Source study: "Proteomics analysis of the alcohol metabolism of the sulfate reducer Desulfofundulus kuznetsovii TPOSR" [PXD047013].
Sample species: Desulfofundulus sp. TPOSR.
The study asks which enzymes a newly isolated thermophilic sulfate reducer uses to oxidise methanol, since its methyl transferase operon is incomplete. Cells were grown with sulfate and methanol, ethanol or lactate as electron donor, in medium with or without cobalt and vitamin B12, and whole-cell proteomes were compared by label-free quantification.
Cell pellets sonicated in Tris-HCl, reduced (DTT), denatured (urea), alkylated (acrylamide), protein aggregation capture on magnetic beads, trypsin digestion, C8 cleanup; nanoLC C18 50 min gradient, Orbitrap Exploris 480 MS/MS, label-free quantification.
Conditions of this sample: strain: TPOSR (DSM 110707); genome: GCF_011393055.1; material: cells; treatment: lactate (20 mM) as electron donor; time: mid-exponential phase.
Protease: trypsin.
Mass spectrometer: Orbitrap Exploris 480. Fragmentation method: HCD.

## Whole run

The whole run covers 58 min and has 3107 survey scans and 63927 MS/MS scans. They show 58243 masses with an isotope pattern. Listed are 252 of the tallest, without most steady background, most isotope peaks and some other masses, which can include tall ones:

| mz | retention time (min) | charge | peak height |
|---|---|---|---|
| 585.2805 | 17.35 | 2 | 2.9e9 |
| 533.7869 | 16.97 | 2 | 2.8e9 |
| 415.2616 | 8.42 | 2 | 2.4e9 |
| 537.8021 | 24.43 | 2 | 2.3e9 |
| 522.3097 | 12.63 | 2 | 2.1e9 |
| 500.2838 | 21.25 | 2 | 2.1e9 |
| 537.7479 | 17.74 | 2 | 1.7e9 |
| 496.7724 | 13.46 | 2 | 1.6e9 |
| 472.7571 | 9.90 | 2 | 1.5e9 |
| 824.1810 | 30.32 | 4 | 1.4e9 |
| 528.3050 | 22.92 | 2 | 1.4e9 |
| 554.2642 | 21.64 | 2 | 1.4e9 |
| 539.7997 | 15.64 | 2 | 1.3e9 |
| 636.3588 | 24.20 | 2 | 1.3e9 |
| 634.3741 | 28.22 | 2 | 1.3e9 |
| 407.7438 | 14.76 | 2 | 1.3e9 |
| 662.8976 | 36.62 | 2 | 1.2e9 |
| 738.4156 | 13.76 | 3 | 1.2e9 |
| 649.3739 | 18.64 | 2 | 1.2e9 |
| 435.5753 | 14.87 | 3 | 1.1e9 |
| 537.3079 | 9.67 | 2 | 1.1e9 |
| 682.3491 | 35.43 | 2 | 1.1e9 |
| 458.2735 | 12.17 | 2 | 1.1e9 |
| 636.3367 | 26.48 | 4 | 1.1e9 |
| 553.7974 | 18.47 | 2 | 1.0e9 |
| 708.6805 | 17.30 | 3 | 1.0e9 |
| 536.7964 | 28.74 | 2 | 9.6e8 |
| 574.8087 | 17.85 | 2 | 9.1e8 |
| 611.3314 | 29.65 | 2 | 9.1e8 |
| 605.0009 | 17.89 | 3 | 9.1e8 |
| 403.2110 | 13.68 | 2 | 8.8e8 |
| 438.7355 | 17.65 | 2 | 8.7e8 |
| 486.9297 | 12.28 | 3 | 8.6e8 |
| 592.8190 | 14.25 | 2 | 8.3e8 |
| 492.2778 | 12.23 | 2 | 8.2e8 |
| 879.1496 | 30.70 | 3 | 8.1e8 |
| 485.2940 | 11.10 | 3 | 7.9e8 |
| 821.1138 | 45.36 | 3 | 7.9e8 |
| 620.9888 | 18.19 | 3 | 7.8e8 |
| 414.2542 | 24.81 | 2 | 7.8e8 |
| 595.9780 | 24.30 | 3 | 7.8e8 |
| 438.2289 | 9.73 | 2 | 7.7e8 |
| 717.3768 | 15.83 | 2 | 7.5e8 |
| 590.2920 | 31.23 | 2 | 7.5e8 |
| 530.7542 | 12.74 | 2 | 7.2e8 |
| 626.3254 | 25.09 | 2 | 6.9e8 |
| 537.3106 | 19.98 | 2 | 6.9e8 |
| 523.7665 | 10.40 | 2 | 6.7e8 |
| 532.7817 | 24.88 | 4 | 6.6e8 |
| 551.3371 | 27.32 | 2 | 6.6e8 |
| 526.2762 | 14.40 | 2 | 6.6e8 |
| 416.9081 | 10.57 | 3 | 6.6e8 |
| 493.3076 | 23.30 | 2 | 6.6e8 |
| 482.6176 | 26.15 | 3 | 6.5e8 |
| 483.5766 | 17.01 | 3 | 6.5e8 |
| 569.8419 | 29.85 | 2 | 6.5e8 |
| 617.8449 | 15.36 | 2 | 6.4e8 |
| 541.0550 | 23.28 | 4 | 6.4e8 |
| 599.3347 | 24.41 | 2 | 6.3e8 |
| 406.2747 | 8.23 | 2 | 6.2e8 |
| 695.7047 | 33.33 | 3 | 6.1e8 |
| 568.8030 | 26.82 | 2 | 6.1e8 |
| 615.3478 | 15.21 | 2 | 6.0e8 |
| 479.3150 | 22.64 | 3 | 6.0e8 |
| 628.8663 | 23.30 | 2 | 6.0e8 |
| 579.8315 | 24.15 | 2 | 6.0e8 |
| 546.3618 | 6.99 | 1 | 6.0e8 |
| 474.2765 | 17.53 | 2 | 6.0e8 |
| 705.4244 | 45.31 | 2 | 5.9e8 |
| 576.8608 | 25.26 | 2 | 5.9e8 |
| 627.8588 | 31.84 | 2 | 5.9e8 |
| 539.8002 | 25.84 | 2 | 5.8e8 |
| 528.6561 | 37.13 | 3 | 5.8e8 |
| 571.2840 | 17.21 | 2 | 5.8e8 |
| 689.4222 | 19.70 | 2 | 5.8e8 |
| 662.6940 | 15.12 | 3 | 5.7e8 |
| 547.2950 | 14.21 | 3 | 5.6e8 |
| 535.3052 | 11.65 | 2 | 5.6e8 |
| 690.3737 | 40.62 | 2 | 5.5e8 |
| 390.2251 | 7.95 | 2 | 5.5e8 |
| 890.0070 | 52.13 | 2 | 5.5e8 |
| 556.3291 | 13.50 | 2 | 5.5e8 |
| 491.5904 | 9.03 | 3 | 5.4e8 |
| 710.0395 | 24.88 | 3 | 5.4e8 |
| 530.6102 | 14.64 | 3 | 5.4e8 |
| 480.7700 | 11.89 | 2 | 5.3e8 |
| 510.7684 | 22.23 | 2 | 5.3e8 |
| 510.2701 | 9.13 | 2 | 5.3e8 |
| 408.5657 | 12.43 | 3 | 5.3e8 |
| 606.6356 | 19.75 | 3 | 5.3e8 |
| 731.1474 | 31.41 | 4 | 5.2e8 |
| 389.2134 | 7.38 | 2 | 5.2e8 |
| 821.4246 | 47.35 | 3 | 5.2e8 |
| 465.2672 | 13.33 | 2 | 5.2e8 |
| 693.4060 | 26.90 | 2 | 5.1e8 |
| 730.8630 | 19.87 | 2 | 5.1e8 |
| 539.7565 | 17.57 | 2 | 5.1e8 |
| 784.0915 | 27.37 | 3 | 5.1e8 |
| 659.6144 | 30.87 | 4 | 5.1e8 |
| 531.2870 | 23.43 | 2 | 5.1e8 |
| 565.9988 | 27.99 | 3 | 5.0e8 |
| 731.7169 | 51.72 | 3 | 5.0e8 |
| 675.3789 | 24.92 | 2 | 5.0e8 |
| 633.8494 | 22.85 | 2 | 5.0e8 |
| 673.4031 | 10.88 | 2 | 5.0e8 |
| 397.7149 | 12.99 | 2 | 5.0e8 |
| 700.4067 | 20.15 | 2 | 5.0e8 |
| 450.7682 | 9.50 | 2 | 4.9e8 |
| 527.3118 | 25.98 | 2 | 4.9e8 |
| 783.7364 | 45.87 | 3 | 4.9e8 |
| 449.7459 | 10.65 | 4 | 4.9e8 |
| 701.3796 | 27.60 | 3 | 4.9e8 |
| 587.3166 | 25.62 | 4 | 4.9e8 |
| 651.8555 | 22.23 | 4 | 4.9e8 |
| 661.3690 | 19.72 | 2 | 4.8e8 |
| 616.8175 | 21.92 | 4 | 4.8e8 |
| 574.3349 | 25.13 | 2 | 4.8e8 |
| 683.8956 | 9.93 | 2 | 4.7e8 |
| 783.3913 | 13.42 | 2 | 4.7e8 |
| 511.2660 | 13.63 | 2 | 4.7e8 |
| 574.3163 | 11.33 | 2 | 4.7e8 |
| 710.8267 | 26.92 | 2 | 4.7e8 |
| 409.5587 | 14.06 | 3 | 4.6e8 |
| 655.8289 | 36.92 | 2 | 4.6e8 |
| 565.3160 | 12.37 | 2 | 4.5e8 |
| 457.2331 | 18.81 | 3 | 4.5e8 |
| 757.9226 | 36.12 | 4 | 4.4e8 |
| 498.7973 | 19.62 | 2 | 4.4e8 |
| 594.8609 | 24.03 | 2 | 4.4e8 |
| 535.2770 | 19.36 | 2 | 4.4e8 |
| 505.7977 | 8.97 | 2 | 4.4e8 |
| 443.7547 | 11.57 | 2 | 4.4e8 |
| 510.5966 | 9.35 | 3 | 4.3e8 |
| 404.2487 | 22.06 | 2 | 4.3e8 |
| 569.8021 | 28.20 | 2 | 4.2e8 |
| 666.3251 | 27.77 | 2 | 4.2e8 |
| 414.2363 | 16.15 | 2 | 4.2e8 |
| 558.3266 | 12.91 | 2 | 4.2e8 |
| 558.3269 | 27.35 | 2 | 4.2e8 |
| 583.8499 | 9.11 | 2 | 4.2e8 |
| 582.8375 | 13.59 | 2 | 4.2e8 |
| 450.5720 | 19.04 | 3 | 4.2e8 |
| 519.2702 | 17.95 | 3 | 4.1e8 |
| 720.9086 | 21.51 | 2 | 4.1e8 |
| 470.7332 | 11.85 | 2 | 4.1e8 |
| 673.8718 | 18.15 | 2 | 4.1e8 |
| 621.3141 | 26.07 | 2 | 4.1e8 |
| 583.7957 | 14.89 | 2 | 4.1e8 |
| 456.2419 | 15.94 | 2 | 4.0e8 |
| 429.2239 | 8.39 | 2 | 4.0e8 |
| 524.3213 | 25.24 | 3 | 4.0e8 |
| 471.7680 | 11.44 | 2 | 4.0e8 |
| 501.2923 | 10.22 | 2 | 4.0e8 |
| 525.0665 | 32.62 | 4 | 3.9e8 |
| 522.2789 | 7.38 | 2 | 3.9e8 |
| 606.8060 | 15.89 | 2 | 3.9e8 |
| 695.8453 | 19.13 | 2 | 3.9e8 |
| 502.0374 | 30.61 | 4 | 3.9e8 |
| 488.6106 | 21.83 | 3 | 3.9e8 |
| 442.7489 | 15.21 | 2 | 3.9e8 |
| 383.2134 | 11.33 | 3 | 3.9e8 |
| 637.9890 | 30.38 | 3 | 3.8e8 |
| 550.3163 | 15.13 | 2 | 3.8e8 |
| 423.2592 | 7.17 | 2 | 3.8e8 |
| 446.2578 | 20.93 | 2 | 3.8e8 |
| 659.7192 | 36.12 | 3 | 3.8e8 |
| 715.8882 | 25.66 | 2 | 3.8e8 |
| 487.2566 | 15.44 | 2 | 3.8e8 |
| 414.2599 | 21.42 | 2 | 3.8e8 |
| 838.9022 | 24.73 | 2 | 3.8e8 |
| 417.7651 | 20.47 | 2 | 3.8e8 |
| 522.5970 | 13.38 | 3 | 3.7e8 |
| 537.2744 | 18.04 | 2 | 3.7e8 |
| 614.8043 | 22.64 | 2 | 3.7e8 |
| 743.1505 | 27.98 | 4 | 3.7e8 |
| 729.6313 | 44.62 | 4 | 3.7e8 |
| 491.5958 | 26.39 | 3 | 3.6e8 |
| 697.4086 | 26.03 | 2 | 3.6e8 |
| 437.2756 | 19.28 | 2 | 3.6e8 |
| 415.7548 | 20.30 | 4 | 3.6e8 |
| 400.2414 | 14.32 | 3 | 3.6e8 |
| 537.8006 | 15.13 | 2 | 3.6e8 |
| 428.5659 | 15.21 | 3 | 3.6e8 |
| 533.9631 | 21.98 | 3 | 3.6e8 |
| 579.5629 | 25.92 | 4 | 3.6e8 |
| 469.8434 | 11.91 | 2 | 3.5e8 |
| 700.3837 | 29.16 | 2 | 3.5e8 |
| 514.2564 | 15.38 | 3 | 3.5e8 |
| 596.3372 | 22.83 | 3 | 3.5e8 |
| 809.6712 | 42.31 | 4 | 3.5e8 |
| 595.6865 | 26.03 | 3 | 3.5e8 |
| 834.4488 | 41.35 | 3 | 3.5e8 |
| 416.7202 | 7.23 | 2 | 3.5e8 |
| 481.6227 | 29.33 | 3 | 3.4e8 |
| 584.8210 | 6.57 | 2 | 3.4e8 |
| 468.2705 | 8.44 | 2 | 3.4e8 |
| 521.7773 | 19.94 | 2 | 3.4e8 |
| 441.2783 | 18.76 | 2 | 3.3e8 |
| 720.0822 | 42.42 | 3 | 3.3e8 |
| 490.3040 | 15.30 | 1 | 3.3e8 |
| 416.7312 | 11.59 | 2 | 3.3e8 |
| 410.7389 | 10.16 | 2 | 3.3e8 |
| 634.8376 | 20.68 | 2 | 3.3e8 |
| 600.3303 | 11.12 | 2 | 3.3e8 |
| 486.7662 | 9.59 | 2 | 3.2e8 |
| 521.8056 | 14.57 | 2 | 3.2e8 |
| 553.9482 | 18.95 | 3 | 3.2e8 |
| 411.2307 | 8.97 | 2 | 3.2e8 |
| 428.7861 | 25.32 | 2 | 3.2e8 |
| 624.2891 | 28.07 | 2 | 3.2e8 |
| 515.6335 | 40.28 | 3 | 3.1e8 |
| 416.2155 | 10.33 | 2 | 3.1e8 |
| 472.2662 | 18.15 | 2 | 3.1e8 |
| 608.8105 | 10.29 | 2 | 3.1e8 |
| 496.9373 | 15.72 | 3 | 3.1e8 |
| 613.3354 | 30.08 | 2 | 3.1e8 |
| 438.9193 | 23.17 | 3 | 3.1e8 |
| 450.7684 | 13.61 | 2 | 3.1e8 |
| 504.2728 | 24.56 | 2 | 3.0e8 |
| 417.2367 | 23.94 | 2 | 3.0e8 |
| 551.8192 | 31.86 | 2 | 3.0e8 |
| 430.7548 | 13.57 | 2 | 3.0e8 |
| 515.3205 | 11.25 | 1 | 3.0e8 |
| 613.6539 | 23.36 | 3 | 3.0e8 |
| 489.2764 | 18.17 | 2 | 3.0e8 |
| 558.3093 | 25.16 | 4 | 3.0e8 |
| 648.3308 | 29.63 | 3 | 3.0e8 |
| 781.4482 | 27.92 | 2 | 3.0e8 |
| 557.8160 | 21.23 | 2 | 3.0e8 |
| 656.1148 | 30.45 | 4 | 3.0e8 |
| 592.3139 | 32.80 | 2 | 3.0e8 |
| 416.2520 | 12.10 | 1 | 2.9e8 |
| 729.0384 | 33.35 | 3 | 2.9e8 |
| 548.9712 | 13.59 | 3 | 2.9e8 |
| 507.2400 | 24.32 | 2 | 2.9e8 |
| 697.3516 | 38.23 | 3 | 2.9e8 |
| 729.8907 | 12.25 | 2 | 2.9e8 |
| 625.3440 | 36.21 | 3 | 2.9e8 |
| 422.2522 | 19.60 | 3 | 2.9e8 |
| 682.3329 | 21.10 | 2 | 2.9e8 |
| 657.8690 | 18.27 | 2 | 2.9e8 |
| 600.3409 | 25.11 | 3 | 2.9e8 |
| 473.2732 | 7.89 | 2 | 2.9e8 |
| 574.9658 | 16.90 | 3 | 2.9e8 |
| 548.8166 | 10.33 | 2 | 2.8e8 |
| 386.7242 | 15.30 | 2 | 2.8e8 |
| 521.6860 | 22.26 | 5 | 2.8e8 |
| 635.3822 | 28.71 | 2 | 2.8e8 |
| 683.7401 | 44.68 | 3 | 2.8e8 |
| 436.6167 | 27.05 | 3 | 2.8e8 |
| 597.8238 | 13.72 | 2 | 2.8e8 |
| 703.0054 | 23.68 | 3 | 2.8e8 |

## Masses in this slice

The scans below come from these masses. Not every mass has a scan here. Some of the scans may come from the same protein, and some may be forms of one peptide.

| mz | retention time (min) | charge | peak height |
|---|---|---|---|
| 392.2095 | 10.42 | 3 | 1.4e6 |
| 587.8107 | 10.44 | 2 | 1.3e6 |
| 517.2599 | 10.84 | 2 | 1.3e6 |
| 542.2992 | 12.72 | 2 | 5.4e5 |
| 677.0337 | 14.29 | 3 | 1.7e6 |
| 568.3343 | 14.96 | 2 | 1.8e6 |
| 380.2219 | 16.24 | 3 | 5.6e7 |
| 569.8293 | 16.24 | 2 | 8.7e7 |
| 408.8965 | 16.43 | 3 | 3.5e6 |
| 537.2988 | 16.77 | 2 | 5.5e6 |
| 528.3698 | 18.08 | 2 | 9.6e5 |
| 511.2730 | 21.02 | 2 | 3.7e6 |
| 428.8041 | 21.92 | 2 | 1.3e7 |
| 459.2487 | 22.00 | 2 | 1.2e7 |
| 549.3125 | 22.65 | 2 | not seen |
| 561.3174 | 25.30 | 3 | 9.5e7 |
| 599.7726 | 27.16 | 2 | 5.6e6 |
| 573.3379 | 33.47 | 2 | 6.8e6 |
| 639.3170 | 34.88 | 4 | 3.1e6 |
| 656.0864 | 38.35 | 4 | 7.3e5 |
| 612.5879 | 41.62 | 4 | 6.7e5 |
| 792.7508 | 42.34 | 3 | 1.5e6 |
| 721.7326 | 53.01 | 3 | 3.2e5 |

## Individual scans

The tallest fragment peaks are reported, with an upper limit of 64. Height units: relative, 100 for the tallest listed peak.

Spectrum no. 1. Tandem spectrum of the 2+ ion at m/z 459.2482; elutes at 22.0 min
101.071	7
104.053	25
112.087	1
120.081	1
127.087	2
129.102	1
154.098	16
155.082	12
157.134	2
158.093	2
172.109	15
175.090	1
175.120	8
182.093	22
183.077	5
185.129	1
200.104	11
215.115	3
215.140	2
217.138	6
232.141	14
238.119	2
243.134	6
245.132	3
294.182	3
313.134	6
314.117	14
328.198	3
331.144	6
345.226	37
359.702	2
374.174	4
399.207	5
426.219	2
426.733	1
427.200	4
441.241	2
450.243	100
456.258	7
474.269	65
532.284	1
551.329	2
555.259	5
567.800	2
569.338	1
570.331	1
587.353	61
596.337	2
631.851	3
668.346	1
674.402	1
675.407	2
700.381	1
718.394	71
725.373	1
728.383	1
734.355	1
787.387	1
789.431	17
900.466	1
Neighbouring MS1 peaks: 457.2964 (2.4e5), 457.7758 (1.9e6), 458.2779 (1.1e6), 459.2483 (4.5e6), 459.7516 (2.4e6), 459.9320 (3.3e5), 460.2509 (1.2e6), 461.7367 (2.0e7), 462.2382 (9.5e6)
Top candidate: QAMLELGR (confidence 99%)
Source protein: Uncharacterized protein, PH0010 family/AmmeMemoRadiSam system protein A/AmmeMemoRadiSam system protein B (SAMN02745219_01822, A0A1M6GT29, Desulfofundulus thermosubterraneus)
Peak labels: y1 175.120 | y2 232.141 | y3 345.226 | y4 474.269 | y5 587.353 | y5²⁺ 294.182 | y6 718.394 | y6²⁺ 359.702 | y7 789.431 | b2 200.104 | b3 331.144 | y1-NH3 158.093 | y2-NH3 215.115 | y3-NH3 328.198 | y4-H2O 456.258 | y5-H2O 569.338 | y5-NH3 570.331 | y6-H2O 700.381 | b2-H2O 182.093 | b2-NH3 183.077 | b3-H2O 313.134 | b3-NH3 314.117 | b4-H2O 426.219 | b4-NH3 427.200 | b5-H2O 555.259 | b6-H2O 668.346 | b7-H2O 725.373 | a1 101.071 | a2 172.109 | precursor-H2O²⁺ 450.243 | int. LE-CO 215.140 | int. ML-CO 217.138 | int. LE 243.134 | int. ML 245.132 | int. MLE 374.174 | M immonium 104.053 | R-NH3 immonium 112.087

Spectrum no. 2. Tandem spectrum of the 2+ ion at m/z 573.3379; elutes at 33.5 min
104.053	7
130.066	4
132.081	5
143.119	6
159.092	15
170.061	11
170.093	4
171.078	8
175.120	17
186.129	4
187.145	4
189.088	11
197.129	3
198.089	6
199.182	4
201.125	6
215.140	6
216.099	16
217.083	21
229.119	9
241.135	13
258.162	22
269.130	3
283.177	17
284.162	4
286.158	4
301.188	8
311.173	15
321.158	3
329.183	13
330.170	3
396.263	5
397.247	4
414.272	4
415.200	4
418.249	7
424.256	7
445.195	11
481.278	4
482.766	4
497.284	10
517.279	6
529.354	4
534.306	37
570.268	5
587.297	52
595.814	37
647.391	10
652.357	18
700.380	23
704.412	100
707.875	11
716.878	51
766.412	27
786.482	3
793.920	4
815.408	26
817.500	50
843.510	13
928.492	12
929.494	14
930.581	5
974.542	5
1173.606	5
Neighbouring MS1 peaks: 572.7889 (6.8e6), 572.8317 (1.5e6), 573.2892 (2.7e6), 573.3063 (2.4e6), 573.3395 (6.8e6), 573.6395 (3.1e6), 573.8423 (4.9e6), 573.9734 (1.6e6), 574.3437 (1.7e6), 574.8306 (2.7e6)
Top candidate: GGTLLGLPVYR (confidence 99%)
Source protein: Acetyltransferase (SAMN02745219_00380, A0A1M6BBU5, Desulfofundulus thermosubterraneus)
Peak labels: y1 175.120 | y4 534.306 | y5 647.391 | y6 704.412 | y7 817.500 | y8 930.581 | b3 216.099 | b4 329.183 | y2-NH3 321.158 | y4-NH3 517.279 | b3-H2O 198.089 | b4-H2O 311.173 | b5-H2O 424.256 | b6-H2O 481.278 | a4 301.188
Probably mixed in: TDIDLPWER [z=2] - b2 217.083 | b3 330.170 | b4 445.195 | y4 587.297 | y5 700.380 | y6 815.408 | y7 928.492

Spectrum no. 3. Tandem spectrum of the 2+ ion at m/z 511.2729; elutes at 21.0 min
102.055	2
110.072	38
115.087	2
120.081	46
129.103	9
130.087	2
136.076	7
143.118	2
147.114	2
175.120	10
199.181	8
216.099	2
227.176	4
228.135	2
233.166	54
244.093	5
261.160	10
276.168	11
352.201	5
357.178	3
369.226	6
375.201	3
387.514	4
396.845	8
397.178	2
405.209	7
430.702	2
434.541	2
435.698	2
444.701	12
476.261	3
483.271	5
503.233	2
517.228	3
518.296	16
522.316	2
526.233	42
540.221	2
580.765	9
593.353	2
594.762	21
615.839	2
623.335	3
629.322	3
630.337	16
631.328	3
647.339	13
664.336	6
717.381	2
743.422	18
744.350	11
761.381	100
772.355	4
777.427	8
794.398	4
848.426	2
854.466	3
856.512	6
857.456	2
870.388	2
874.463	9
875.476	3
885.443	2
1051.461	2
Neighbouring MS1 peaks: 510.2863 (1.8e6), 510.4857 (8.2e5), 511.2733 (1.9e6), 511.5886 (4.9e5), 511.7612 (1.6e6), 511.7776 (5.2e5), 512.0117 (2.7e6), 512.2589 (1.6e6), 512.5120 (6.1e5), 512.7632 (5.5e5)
Top candidate: FINELETR (confidence 99%)
Source protein: FAD-binding protein (GFC01_12915, A0A6N7ISV5, Desulfofundulus thermobenzoicus)
Peak labels: y1 175.120 | y2 276.168 | y3 405.209 | y4 518.296 | y5 647.339 | y6 761.381 | y7 874.463 | b2 261.160 | b3 375.201 | y5-H2O 629.322 | y6-NH3 744.350 | a2 233.166 | int. NE-CO 216.099 | int. IN 228.135 | int. NE 244.093 | int. INE 357.178 | E immonium 102.055 | F immonium 120.081

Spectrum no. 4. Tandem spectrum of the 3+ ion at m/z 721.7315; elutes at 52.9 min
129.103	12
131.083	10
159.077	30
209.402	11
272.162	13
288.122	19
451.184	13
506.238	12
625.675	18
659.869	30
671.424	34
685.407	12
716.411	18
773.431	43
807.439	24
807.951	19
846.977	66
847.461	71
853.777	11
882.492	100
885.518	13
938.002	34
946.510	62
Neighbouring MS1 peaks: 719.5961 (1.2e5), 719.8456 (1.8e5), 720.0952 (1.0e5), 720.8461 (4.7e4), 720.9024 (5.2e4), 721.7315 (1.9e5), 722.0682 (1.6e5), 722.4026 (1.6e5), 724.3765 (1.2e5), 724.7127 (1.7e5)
Top candidate: TGLQAFNILEQVLAGGYRGR (confidence 90%)
Source protein: Acetyltransferase (SAMN02745219_00380, A0A1M6BBU5, Desulfofundulus thermosubterraneus)
Peak labels: y12²⁺ 659.869 | y13²⁺ 716.411 | y14²⁺ 773.431 | y15²⁺ 846.977 | y16²⁺ 882.492 | y17²⁺ 946.510 | b2 159.077 | b3 272.162 | y17-NH3²⁺ 938.002 | a2 131.083

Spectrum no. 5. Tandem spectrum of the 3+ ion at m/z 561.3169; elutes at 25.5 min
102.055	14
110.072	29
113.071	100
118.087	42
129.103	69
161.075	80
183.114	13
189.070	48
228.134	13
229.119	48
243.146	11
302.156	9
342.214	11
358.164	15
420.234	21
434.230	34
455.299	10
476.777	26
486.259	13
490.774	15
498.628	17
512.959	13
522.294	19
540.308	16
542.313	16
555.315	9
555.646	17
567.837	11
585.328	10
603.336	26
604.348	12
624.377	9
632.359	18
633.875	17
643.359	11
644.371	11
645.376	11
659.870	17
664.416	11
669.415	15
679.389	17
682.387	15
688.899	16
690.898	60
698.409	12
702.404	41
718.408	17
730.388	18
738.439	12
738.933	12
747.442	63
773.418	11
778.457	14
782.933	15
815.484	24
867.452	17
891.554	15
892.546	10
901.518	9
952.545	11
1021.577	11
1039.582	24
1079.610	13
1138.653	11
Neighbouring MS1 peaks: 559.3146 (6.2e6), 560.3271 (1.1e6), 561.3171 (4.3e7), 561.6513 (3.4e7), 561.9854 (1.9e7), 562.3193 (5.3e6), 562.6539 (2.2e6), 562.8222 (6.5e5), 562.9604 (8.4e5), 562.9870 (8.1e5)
Top candidate: GMINKVSHLVKVEEV (confidence 99%)
Source protein: Large ribosomal subunit protein uL30 (rpmD, A0A1M6G9H4, Desulfofundulus thermosubterraneus)
Peak labels: y1 118.087 | y5 603.336 | y6 702.404 | y7 815.484 | y8 952.545 | y8²⁺ 476.777 | y9 1039.582 | y10 1138.653 | y11²⁺ 633.875 | y12²⁺ 690.898 | y13²⁺ 747.442 | y13³⁺ 498.628 | y14³⁺ 542.313 | b2 189.070 | b3 302.156 | b6 643.359 | b7 730.388 | b8 867.452 | b8²⁺ 434.230 | b9²⁺ 490.774 | b10 1079.610 | b10²⁺ 540.308 | b11²⁺ 604.348 | b13²⁺ 718.408 | b14²⁺ 782.933 | y2-H2O 229.119 | y3-H2O 358.164 | y5-H2O 585.328 | y9-H2O 1021.577 | y12-NH3²⁺ 682.387 | y13-H2O²⁺ 738.439 | y13-NH3²⁺ 738.933 | b12-NH3²⁺ 645.376 | a2 161.075 | precursor-H2O³⁺ 555.315 | precursor-NH3³⁺ 555.646 | int. IN 228.134 | int. NK 243.146 | int. NKV 342.214 | int. INKV 455.299 | int. KVEE 486.259 | E immonium 102.055 | H immonium 110.072

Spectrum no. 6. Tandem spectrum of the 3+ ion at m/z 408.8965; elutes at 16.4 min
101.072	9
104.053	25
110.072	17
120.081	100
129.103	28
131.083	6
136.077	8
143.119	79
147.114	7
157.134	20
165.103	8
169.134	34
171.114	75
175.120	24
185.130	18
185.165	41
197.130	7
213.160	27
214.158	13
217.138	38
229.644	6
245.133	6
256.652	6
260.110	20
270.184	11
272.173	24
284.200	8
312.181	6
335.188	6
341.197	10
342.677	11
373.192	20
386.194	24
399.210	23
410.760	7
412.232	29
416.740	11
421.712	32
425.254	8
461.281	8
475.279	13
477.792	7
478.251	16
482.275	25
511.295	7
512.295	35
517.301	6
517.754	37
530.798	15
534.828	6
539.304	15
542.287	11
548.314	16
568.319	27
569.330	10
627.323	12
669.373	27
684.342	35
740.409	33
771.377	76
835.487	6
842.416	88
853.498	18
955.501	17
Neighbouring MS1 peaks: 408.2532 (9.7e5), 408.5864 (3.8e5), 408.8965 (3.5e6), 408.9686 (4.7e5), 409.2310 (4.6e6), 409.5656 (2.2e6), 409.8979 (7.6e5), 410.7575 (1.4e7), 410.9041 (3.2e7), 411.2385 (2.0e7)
Top candidate: VAVLASGDLSHR (confidence 99%)
Source protein: Uncharacterized protein, PH0010 family/AmmeMemoRadiSam system protein A/AmmeMemoRadiSam system protein B (SAMN02745219_01822, A0A1M6GT29, Desulfofundulus thermosubterraneus)
Peak labels: y1 175.120 | y2 312.181 | y3 399.210 | y4 512.295 | y4²⁺ 256.652 | y5 627.323 | y6 684.342 | y6²⁺ 342.677 | y7 771.377 | y7²⁺ 386.194 | y8 842.416 | y8²⁺ 421.712 | y9 955.501 | y9²⁺ 478.251 | b2 171.114 | b3 270.184 | a2 143.119 | int. LA-CO 157.134 | int. LA 185.130 | int. VL-CO 185.165 | int. VL 213.160 | int. AVL 284.200 | H immonium 110.072

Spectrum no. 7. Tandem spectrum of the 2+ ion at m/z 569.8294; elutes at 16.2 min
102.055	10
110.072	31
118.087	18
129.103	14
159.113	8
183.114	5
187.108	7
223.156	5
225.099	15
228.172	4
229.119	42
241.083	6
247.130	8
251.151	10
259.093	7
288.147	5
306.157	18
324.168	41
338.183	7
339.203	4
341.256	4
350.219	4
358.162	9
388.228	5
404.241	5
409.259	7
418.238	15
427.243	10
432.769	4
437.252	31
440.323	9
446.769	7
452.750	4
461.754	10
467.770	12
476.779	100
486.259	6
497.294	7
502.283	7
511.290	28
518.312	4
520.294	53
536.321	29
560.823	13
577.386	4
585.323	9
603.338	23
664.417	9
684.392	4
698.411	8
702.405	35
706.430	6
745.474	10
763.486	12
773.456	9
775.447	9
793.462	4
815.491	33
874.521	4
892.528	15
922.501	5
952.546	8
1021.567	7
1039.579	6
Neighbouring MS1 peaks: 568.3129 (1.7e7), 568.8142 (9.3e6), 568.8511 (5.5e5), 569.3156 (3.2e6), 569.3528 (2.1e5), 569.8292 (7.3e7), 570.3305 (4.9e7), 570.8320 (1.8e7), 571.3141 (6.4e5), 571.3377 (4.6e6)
Relative to scan 5, this peptide measures about 543.28 Da lighter. Shared peaks include scan 5's y1, y5, y6, y7, y8, y8²⁺ and y9. Shifted by that mass, divided by the ion's charge: that scan's b7 to 187.108 (b2 here), b8 to 324.168 (b3 here), b10 to 536.321 (b5 here), b13²⁺ to 446.769 (b8²⁺ here), b14²⁺ to 511.290 (b9²⁺ here).
Top candidate: VSHLVKVEEV (confidence 99%)
Source protein: Large ribosomal subunit protein uL30 (rpmD, A0A1M6G9H4, Desulfofundulus thermosubterraneus)
Peak labels: y1 118.087 | y2 247.130 | y5 603.338 | y6 702.405 | y7 815.491 | y8 952.546 | y8²⁺ 476.779 | y9 1039.579 | y9²⁺ 520.294 | b2 187.108 | b3 324.168 | b4 437.252 | b5 536.321 | b6 664.417 | b7 763.486 | b8 892.528 | b8²⁺ 446.769 | b9 1021.567 | b9²⁺ 511.290 | y2-H2O 229.119 | y3-H2O 358.162 | y5-H2O 585.323 | y6-H2O 684.392 | y8-H2O²⁺ 467.770 | b3-H2O 306.157 | b5-H2O 518.312 | b7-H2O 745.474 | b8-H2O 874.521 | b9-H2O²⁺ 502.283 | a2 159.113 | a4 409.259 | precursor-H2O²⁺ 560.823 | int. HL-CO 223.156 | int. SH 225.099 | int. VK 228.172 | int. EE-H2O 241.083 | int. HL 251.151 | int. EE 259.093 | int. SHL 338.183 | int. LVK 341.256 | int. HLV 350.219 | int. LVKV 440.323 | int. KVEE 486.259 | E immonium 102.055 | H immonium 110.072

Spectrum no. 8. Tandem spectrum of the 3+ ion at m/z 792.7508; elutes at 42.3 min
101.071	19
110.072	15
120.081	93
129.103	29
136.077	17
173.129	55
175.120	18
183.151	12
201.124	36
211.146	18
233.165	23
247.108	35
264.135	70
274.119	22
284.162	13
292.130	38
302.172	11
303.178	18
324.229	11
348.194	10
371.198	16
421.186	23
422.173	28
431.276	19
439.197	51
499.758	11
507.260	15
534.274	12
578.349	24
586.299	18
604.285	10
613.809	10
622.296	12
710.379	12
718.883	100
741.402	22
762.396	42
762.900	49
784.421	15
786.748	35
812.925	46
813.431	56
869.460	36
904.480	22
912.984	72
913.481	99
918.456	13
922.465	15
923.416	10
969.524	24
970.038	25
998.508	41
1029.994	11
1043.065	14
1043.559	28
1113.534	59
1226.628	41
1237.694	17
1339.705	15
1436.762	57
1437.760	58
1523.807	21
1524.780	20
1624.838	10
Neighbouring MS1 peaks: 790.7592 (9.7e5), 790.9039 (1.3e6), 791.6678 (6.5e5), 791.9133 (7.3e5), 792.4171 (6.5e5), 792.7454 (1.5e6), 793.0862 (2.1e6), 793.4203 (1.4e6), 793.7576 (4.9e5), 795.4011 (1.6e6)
Top candidate: none found

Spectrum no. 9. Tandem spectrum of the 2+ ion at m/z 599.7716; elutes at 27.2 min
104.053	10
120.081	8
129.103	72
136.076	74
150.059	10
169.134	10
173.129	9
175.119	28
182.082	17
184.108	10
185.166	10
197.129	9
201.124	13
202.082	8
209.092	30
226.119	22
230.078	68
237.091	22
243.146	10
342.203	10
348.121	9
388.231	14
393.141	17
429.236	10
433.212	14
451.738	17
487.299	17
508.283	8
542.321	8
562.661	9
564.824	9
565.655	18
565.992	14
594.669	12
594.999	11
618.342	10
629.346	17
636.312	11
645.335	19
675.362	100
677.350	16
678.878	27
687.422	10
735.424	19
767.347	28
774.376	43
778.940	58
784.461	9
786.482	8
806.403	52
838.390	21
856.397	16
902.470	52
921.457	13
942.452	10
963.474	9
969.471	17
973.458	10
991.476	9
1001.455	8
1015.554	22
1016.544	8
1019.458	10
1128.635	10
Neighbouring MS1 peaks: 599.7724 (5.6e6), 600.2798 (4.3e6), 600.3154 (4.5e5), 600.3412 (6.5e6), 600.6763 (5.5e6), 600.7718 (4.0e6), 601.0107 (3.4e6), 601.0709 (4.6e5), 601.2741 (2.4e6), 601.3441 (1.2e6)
Top candidate: DNYMGMVAAAR (confidence 99%)
Source protein: Heterodisulfide reductase subunit B (SAMN02745219_01634, A0A1M6G5B7, Desulfofundulus thermosubterraneus)
Peak labels: y1 175.119 | y4 388.231 | y5 487.299 | y6 618.342 | y7 675.362 | y8 806.403 | y9 969.471 | b2 230.078 | b3 393.141 | a2 202.082 | M immonium 104.053 | Y immonium 136.076

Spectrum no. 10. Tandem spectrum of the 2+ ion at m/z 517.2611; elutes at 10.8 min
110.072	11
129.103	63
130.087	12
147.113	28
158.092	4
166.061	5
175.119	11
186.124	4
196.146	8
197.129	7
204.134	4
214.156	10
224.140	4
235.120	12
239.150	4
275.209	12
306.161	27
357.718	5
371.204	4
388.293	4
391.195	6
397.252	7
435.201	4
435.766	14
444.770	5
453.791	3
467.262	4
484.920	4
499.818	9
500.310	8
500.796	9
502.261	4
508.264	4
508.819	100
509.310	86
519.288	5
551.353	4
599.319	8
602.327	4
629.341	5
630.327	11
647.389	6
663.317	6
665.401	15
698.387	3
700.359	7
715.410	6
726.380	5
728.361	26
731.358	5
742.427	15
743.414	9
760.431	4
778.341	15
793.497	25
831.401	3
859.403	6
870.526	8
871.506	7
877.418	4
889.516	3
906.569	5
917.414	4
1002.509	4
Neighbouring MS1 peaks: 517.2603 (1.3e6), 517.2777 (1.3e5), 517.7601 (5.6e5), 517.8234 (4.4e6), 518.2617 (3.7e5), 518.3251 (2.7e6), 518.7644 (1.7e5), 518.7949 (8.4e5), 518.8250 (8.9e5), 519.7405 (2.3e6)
Top candidate: VRDVEEMR (confidence 99%)
Source protein: Acetyltransferase (SAMN02745219_00380, A0A1M6BBU5, Desulfofundulus thermosubterraneus)
Peak labels: y1 175.119 | y2 306.161 | y3 435.201 | y5 663.317 | y6 778.341 | b3 371.204 | b5 599.319 | b6 728.361 | b7 859.403 | y1-NH3 158.092 | y7-NH3 917.414 | b2-NH3 239.150

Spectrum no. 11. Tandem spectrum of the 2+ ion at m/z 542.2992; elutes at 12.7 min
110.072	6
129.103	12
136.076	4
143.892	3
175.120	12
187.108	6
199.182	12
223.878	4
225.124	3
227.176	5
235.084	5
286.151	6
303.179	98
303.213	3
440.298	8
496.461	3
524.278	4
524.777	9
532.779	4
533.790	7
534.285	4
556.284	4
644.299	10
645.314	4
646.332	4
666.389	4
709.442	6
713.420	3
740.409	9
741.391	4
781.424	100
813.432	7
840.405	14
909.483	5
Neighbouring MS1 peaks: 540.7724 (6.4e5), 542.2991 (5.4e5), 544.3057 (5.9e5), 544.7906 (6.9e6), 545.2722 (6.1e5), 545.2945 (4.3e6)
Top candidate: LIGRPEDQR (confidence 98%)
Source protein: Large ribosomal subunit protein uL30 (rpmD, A0A1M6G9H4, Desulfofundulus thermosubterraneus)
Peak labels: y1 175.120 | y2 303.179 | y5 644.299 | b2 227.176 | b4 440.298 | b6 666.389 | b7 781.424 | b8 909.483 | y2-NH3 286.151 | y7-NH3 840.405 | a2 199.182 | precursor-NH3²⁺ 533.790

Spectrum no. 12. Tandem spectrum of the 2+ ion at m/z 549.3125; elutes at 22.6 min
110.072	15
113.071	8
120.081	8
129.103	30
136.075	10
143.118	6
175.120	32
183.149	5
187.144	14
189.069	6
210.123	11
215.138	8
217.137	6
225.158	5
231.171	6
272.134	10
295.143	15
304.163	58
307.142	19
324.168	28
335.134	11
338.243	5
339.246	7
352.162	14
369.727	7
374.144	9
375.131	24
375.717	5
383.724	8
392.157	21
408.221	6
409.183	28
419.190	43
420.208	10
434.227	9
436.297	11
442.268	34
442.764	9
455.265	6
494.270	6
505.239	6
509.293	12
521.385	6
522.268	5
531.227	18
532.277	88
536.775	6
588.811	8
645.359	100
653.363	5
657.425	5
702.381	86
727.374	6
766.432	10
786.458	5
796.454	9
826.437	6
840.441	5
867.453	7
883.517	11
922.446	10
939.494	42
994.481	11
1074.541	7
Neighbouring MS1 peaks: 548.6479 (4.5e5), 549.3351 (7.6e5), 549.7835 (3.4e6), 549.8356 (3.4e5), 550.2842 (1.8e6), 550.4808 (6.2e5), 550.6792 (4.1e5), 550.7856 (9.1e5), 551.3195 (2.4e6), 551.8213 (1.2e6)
Top candidate: GMINKVSHLV (confidence 30%)
Source protein: Large ribosomal subunit protein uL30 (rpmD, A0A1M6G9H4, Desulfofundulus thermosubterraneus), if the peptide is right
Peak labels: y2 231.171 | y4 455.265 | y7 796.454 | b2 189.069 | b8 867.453 | b8²⁺ 434.227 | H immonium 110.072

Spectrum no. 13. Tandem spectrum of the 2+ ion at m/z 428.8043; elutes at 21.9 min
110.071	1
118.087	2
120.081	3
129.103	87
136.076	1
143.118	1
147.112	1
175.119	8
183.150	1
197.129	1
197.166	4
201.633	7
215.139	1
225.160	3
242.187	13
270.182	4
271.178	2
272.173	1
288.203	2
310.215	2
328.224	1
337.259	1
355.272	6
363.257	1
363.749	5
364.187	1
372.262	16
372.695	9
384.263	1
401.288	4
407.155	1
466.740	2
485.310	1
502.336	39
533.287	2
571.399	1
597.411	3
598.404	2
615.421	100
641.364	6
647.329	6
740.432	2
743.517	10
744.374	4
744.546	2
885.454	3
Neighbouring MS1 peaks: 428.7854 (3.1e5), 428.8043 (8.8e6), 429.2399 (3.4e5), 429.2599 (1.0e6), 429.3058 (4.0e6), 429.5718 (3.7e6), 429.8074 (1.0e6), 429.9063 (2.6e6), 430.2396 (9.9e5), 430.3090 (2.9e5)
Top candidate: LKITLIR (confidence 99%)
Source protein: Large ribosomal subunit protein uL30 (rpmD, A0A1M6G9H4, Desulfofundulus thermosubterraneus)
Peak labels: y1 175.119 | y2 288.203 | y3 401.288 | y4 502.336 | y5 615.421 | y6 743.517 | y6²⁺ 372.262 | b2 242.187 | b3 355.272 | y2-NH3 271.178 | y3-NH3 384.263 | y4-NH3 485.310 | y5-H2O 597.411 | y6-H2O²⁺ 363.257 | y6-NH3²⁺ 363.749 | b2-NH3 225.160 | b3-H2O 337.259 | int. IT-H2O 197.129 | int. IT 215.139 | int. ITL-H2O 310.215 | int. ITL 328.224

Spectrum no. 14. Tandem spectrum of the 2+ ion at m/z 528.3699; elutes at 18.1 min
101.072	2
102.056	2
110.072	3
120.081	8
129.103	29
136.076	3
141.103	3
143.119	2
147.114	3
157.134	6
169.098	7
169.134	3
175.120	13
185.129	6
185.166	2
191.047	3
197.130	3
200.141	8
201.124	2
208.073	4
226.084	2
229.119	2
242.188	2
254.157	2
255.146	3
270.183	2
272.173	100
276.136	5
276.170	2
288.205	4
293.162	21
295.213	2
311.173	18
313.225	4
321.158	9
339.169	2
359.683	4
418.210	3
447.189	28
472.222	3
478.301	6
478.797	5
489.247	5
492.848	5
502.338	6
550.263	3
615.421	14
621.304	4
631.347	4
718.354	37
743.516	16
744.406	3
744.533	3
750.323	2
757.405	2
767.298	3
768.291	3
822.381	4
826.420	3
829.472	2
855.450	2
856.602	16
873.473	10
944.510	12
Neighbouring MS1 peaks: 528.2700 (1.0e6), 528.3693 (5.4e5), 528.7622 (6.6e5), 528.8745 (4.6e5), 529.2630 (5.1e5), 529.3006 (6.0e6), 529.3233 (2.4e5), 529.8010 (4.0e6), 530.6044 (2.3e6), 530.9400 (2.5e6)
Against scan 13, the neutral mass is about 199.13 Da heavier. The peaks in common include that scan's y1, y2, y4, y5 and y6.
Top candidate: AKLKITLIR (confidence 98%)
Source protein: Large ribosomal subunit protein uL30 (rpmD, A0A1M6G9H4, Desulfofundulus thermosubterraneus)
Peak labels: y1 175.120 | y2 288.205 | y4 502.338 | y5 615.421 | y6 743.516 | y7 856.602 | y8²⁺ 492.848 | b2 200.141 | b3 313.225 | b3-H2O 295.213

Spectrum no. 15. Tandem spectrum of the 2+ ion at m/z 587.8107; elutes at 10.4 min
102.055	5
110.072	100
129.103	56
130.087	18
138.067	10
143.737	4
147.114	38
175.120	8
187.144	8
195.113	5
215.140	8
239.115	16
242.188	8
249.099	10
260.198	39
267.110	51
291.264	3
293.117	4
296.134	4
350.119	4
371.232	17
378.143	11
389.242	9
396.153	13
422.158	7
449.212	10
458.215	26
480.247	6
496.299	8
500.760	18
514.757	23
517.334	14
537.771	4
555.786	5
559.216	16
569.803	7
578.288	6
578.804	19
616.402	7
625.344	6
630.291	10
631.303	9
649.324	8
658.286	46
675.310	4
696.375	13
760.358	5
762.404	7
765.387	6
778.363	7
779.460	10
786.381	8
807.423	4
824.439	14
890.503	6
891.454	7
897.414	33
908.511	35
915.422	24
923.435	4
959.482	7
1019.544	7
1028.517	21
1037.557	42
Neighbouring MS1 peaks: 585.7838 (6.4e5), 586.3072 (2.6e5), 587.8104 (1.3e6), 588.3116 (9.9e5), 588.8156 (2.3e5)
Top candidate: HEEYVKEIK (confidence 99%)
Source protein: endopeptidase La (SAMN02745219_00817, A0A1M6D3Z8, Desulfofundulus thermosubterraneus)
Peak labels: y1 147.114 | y2 260.198 | y3 389.242 | y4 517.334 | y5 616.402 | y6 779.460 | y7 908.511 | y8 1037.557 | b2 267.110 | b3 396.153 | b4 559.216 | b5 658.286 | b6 786.381 | b7 915.422 | b7²⁺ 458.215 | b8 1028.517 | b8²⁺ 514.757 | y1-H2O 129.103 | y1-NH3 130.087 | y2-H2O 242.188 | y3-H2O 371.232 | y7-H2O 890.503 | y8-H2O 1019.544 | b2-H2O 249.099 | b3-H2O 378.143 | b7-H2O 897.414 | b7-H2O²⁺ 449.212 | a2 239.115 | a5 630.291 | precursor-H2O²⁺ 578.804 | int. EY 293.117 | int. EEY 422.158 | E immonium 102.055 | H immonium 110.072

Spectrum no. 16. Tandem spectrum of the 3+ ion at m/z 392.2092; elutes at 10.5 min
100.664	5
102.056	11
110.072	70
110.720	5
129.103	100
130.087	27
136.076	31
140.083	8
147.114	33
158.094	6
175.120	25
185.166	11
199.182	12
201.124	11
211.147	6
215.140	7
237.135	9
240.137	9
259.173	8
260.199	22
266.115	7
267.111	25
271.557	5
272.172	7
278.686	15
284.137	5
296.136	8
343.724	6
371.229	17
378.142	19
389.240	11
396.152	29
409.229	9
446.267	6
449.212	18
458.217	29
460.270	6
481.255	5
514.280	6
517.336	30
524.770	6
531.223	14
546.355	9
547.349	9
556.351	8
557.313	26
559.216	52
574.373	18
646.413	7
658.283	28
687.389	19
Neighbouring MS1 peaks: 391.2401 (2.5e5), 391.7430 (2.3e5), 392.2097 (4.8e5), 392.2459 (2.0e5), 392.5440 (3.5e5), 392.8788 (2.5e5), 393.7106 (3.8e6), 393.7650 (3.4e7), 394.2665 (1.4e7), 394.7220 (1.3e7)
Same neutral mass as scan 15, at another charge and at about the same time. Recurring here: that scan's b3, b4, b5, b7²⁺, y1, y2, y3 and y4.
Top candidate: HEEYVKEIK (confidence 99%)
Source protein: endopeptidase La (SAMN02745219_00817, A0A1M6D3Z8, Desulfofundulus thermosubterraneus)
Peak labels: y1 147.114 | y2 260.199 | y3 389.240 | y4 517.336 | y4²⁺ 259.173 | b2 267.111 | b3 396.152 | b4 559.216 | b5 658.283 | b7²⁺ 458.217 | y1-H2O 129.103 | y1-NH3 130.087 | y3-H2O 371.229 | b3-H2O 378.142 | b7-H2O²⁺ 449.212 | a4 531.223 | E immonium 102.056 | H immonium 110.072 | Y immonium 136.076

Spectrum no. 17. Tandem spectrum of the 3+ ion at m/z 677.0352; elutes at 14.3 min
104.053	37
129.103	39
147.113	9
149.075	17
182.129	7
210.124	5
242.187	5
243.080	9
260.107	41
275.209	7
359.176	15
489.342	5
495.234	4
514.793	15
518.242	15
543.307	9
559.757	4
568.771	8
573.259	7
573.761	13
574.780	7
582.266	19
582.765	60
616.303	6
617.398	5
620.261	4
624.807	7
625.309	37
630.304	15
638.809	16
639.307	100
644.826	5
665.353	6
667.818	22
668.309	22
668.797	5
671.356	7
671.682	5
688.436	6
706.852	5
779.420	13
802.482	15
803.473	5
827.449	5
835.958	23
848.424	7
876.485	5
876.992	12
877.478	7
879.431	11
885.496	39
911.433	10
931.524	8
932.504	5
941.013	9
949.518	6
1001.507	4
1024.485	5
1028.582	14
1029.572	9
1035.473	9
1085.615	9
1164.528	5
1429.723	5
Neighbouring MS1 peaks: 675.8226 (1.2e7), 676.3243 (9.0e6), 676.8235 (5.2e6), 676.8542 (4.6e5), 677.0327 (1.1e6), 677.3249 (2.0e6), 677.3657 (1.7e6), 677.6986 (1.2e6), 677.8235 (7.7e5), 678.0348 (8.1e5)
Top candidate: MQVLKE(me)NSGPENAQTLKK (confidence 75%); or MQVLK(me)ENSGPENAQTLKK (confidence 10%)
Source protein: endopeptidase La (SAMN02745219_00817, A0A1M6D3Z8, Desulfofundulus thermosubterraneus)
Peak labels, taking the likeliest candidate: y1 147.113 | y2 275.209 | y4 489.342 | y5 617.398 | y6 688.436 | y7 802.482 | y8 931.524 | y9 1028.582 | y9²⁺ 514.793 | y10 1085.615 | y10²⁺ 543.307 | y13 1429.723 | y14²⁺ 779.420 | y15²⁺ 835.958 | y16²⁺ 885.496 | y17²⁺ 949.518 | b2 260.107 | b3 359.176 | b9 1001.507 | b13²⁺ 706.852 | y1-H2O 129.103 | y15-NH3²⁺ 827.449 | y16-H2O²⁺ 876.485 | y16-NH3²⁺ 876.992 | y17-NH3²⁺ 941.013 | b2-NH3 243.080 | precursor-NH3³⁺ 671.356 | M immonium 104.053

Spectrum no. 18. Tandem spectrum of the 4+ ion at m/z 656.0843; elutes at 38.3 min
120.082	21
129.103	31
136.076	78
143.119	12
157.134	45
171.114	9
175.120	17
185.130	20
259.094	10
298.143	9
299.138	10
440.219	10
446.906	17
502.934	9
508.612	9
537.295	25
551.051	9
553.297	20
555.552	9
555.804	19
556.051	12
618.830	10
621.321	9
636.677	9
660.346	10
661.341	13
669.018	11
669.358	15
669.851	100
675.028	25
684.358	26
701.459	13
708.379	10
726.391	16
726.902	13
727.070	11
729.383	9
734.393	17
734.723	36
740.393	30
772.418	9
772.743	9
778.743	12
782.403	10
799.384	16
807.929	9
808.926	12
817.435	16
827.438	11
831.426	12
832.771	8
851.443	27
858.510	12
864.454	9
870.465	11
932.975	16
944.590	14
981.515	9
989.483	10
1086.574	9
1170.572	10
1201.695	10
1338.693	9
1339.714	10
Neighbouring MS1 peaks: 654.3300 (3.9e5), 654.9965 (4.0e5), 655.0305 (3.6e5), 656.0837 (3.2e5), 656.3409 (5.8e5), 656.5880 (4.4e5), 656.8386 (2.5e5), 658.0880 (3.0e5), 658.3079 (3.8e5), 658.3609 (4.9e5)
Top candidate: LGIGFDGPYSYLPNSLKDFPHQR (confidence 99%)
Source protein: Demethylmenaquinone methyltransferase (menG, A0A1M6J6A7, Desulfofundulus thermosubterraneus)
Peak labels: y1 175.120 | y4 537.295 | y5 684.358 | y6 799.384 | y10²⁺ 621.321 | y11 1338.693 | y11²⁺ 669.851 | y11³⁺ 446.906 | y12²⁺ 726.391 | y13²⁺ 807.929 | y14²⁺ 851.443 | y15²⁺ 932.975 | y16²⁺ 981.515 | b2 171.114 | b7 660.346 | y11-NH3²⁺ 661.341 | b10-H2O 989.483 | a2 143.119 | int. PNS 299.138 | F immonium 120.082 | Y immonium 136.076

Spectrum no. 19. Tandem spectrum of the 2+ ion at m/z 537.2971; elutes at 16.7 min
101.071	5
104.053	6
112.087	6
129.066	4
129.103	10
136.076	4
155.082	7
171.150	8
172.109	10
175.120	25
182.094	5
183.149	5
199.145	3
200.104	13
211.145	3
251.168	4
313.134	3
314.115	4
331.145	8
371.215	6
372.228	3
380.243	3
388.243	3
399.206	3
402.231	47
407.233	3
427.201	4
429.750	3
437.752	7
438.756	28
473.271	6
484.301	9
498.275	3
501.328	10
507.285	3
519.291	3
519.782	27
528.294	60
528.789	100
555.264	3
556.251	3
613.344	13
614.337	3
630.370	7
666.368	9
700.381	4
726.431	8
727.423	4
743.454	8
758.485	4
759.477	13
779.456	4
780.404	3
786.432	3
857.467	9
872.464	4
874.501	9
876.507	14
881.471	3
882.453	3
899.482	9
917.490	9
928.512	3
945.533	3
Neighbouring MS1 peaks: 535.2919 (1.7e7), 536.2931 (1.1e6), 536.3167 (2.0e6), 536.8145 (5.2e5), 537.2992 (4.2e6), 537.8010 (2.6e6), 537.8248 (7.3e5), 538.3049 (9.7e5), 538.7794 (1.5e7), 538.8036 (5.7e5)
Compared with scan 1, this peptide measures about 156.10 Da heavier. Recurring here: scan 1's b2, b3 and y1. Shifted by that mass, divided by the ion's charge: scan 1's y2 to 388.243 (y3 here), y3 to 501.328 (y4 here), y4 to 630.370 (y5 here), y5 to 743.454 (y6 here), y5²⁺ to 372.228 (y6²⁺ here).
Top candidate: QAMLELGRR (confidence 90%)
Source protein: Uncharacterized protein, PH0010 family/AmmeMemoRadiSam system protein A/AmmeMemoRadiSam system protein B (SAMN02745219_01822, A0A1M6GT29, Desulfofundulus thermosubterraneus)
Peak labels: y1 175.120 | y3 388.243 | y4 501.328 | y4²⁺ 251.168 | y5 630.370 | y6 743.454 | y6²⁺ 372.228 | y7 874.501 | y7²⁺ 437.752 | y8 945.533 | y8²⁺ 473.271 | b2 200.104 | b3 331.145 | b8 899.482 | y3-NH3 371.215 | y4-NH3 484.301 | y5-NH3 613.344 | y6-NH3 726.431 | y7-NH3 857.467 | y8-NH3 928.512 | b2-H2O 182.094 | b3-H2O 313.134 | b3-NH3 314.115 | b4-NH3 427.201 | b5-H2O 555.264 | b5-NH3 556.251 | b8-H2O 881.471 | b8-NH3 882.453 | a1 101.071 | a2 172.109 | precursor-H2O²⁺ 528.294 | precursor-NH3²⁺ 528.789 | M immonium 104.053 | R-NH3 immonium 112.087
Probably mixed in: VVPIMKPYK [z=2] - b2 199.145 | y3 407.233 | y5 666.368 | y6 779.456 | y7 876.507

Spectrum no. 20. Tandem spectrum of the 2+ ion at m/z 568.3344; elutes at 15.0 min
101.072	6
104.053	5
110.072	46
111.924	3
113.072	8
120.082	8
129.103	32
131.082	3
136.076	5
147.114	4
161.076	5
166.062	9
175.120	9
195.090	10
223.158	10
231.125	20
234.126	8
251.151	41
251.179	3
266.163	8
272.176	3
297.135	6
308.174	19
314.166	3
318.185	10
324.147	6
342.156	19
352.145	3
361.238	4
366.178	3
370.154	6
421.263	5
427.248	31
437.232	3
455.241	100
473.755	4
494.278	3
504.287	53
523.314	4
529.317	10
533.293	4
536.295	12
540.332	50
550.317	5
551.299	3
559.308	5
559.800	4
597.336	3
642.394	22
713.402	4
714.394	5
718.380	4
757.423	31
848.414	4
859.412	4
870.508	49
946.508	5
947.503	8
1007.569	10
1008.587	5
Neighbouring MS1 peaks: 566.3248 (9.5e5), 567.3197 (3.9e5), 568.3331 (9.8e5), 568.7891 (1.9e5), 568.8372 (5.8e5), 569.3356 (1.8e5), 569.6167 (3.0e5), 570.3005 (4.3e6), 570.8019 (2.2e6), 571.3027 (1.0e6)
Top candidate: KHLDIGLSPR (confidence 99%)
Source protein: Methyl-accepting chemotaxis protein (MCP) signalling domain-containing protein (SAMN02745219_00169, A0A1M6AJB6, Desulfofundulus thermosubterraneus)
Peak labels: y1 175.120 | y2 272.176 | y5 529.317 | y6 642.394 | y7 757.423 | y8 870.508 | y9 1007.569 | y9²⁺ 504.287 | b2 266.163 | b4 494.278 | y8-NH3²⁺ 427.248 | b3-H2O 361.238 | int. HLD 366.178 | H immonium 110.072

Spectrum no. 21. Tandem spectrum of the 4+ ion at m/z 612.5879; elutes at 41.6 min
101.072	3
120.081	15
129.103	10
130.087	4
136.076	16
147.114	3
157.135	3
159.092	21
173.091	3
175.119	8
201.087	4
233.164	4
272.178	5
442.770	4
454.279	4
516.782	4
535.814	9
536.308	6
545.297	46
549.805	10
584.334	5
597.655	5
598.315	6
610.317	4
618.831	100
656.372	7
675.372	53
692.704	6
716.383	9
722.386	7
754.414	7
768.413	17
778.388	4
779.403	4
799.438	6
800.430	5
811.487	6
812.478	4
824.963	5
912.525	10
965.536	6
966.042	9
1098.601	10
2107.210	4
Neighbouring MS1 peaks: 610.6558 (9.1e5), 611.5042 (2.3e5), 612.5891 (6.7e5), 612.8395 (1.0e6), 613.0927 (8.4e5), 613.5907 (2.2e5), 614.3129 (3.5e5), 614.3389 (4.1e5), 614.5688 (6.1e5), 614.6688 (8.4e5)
Top candidate: YPEKPLALWIFGGYRPELAAR (confidence 99%)
Source protein: Acetyltransferase (SAMN02745219_00380, A0A1M6BBU5, Desulfofundulus thermosubterraneus)
Peak labels: y1 175.119 | y6 656.372 | y7 812.478 | y9²⁺ 516.782 | y10²⁺ 545.297 | y11²⁺ 618.831 | y12²⁺ 675.372 | y13²⁺ 768.413 | y14²⁺ 824.963 | y17²⁺ 965.536 | b7 799.438 | b8 912.525 | b9 1098.601 | b9²⁺ 549.805 | y11-NH3²⁺ 610.317 | F immonium 120.081 | Y immonium 136.076 | W immonium 159.092 | y17²⁺ 13C 966.042

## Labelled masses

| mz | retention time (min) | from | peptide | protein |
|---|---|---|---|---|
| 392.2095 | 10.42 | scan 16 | HEEYVKEIK | endopeptidase La (A0A1M6D3Z8) |
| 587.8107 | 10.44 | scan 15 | HEEYVKEIK | endopeptidase La (A0A1M6D3Z8) |
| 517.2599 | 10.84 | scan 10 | VRDVEEMR | Acetyltransferase (A0A1M6BBU5) |
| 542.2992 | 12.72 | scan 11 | LIGRPEDQR | rpmD |
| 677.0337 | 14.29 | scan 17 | MQVLKE(me)NSGPENAQTLKK (site uncertain) | endopeptidase La (A0A1M6D3Z8) |
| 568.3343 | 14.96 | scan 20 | KHLDIGLSPR | Methyl-accepting chemotaxis protein (MCP) signalling domain-containing protein (A0A1M6AJB6) |
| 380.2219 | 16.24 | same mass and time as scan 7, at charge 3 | VSHLVKVEEV | rpmD |
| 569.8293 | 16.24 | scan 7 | VSHLVKVEEV | rpmD |
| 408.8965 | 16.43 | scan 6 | VAVLASGDLSHR | Uncharacterized protein, PH0010 family/AmmeMemoRadiSam system protein A/AmmeMemoRadiSam system protein B (A0A1M6GT29) |
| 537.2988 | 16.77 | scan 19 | QAMLELGRR | Uncharacterized protein, PH0010 family/AmmeMemoRadiSam system protein A/AmmeMemoRadiSam system protein B (A0A1M6GT29) |
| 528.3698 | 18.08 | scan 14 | AKLKITLIR | rpmD |
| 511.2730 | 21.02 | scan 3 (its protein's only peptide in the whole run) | FINELETR | FAD-binding protein (A0A6N7ISV5) (rests on one peptide) |
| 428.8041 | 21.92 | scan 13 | LKITLIR | rpmD |
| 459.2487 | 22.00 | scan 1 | QAMLELGR | Uncharacterized protein, PH0010 family/AmmeMemoRadiSam system protein A/AmmeMemoRadiSam system protein B (A0A1M6GT29) |
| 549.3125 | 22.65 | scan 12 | GMINKVSHLV (only a guess) | rpmD, if the peptide is right |
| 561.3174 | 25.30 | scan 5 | GMINKVSHLVKVEEV | rpmD |
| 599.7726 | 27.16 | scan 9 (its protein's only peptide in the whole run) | DNYMGMVAAAR | Heterodisulfide reductase subunit B (A0A1M6G5B7) (rests on one peptide) |
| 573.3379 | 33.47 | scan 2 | GGTLLGLPVYR | Acetyltransferase (A0A1M6BBU5) |
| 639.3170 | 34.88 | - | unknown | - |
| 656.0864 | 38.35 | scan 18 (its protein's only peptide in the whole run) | LGIGFDGPYSYLPNSLKDFPHQR | menG (rests on one peptide) |
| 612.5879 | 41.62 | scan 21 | YPEKPLALWIFGGYRPELAAR | Acetyltransferase (A0A1M6BBU5) |
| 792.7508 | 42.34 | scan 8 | unknown | - |
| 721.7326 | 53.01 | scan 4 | TGLQAFNILEQVLAGGYRGR | Acetyltransferase (A0A1M6BBU5) |

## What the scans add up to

- Scans 1, 6 and 19: 3 peptides of Uncharacterized protein, PH0010 family/AmmeMemoRadiSam system protein A/AmmeMemoRadiSam system protein B (SAMN02745219_01822, A0A1M6GT29, Desulfofundulus thermosubterraneus). These scans cover residues 32-40 and 176-187 of its 467 residues.
- Scans 2, 4, 10 and 21: 4 peptides of Acetyltransferase (SAMN02745219_00380, A0A1M6BBU5, Desulfofundulus thermosubterraneus). These scans cover residues 43-62, 70-80, 294-301 and 427-447 of its 722 residues.
- Scans 5, 7, 11, 13 and 14: 5 peptides of Large ribosomal subunit protein uL30 (rpmD, A0A1M6G9H4, Desulfofundulus thermosubterraneus). These scans cover residues 2-10, 12-20 and 45-59 of its 59 residues. Scan 12 may belong here too.
- Scans 15, 16 and 17: 2 peptides of endopeptidase La (SAMN02745219_00817, A0A1M6D3Z8, Desulfofundulus thermosubterraneus). These scans cover residues 125-151 of its 637 residues.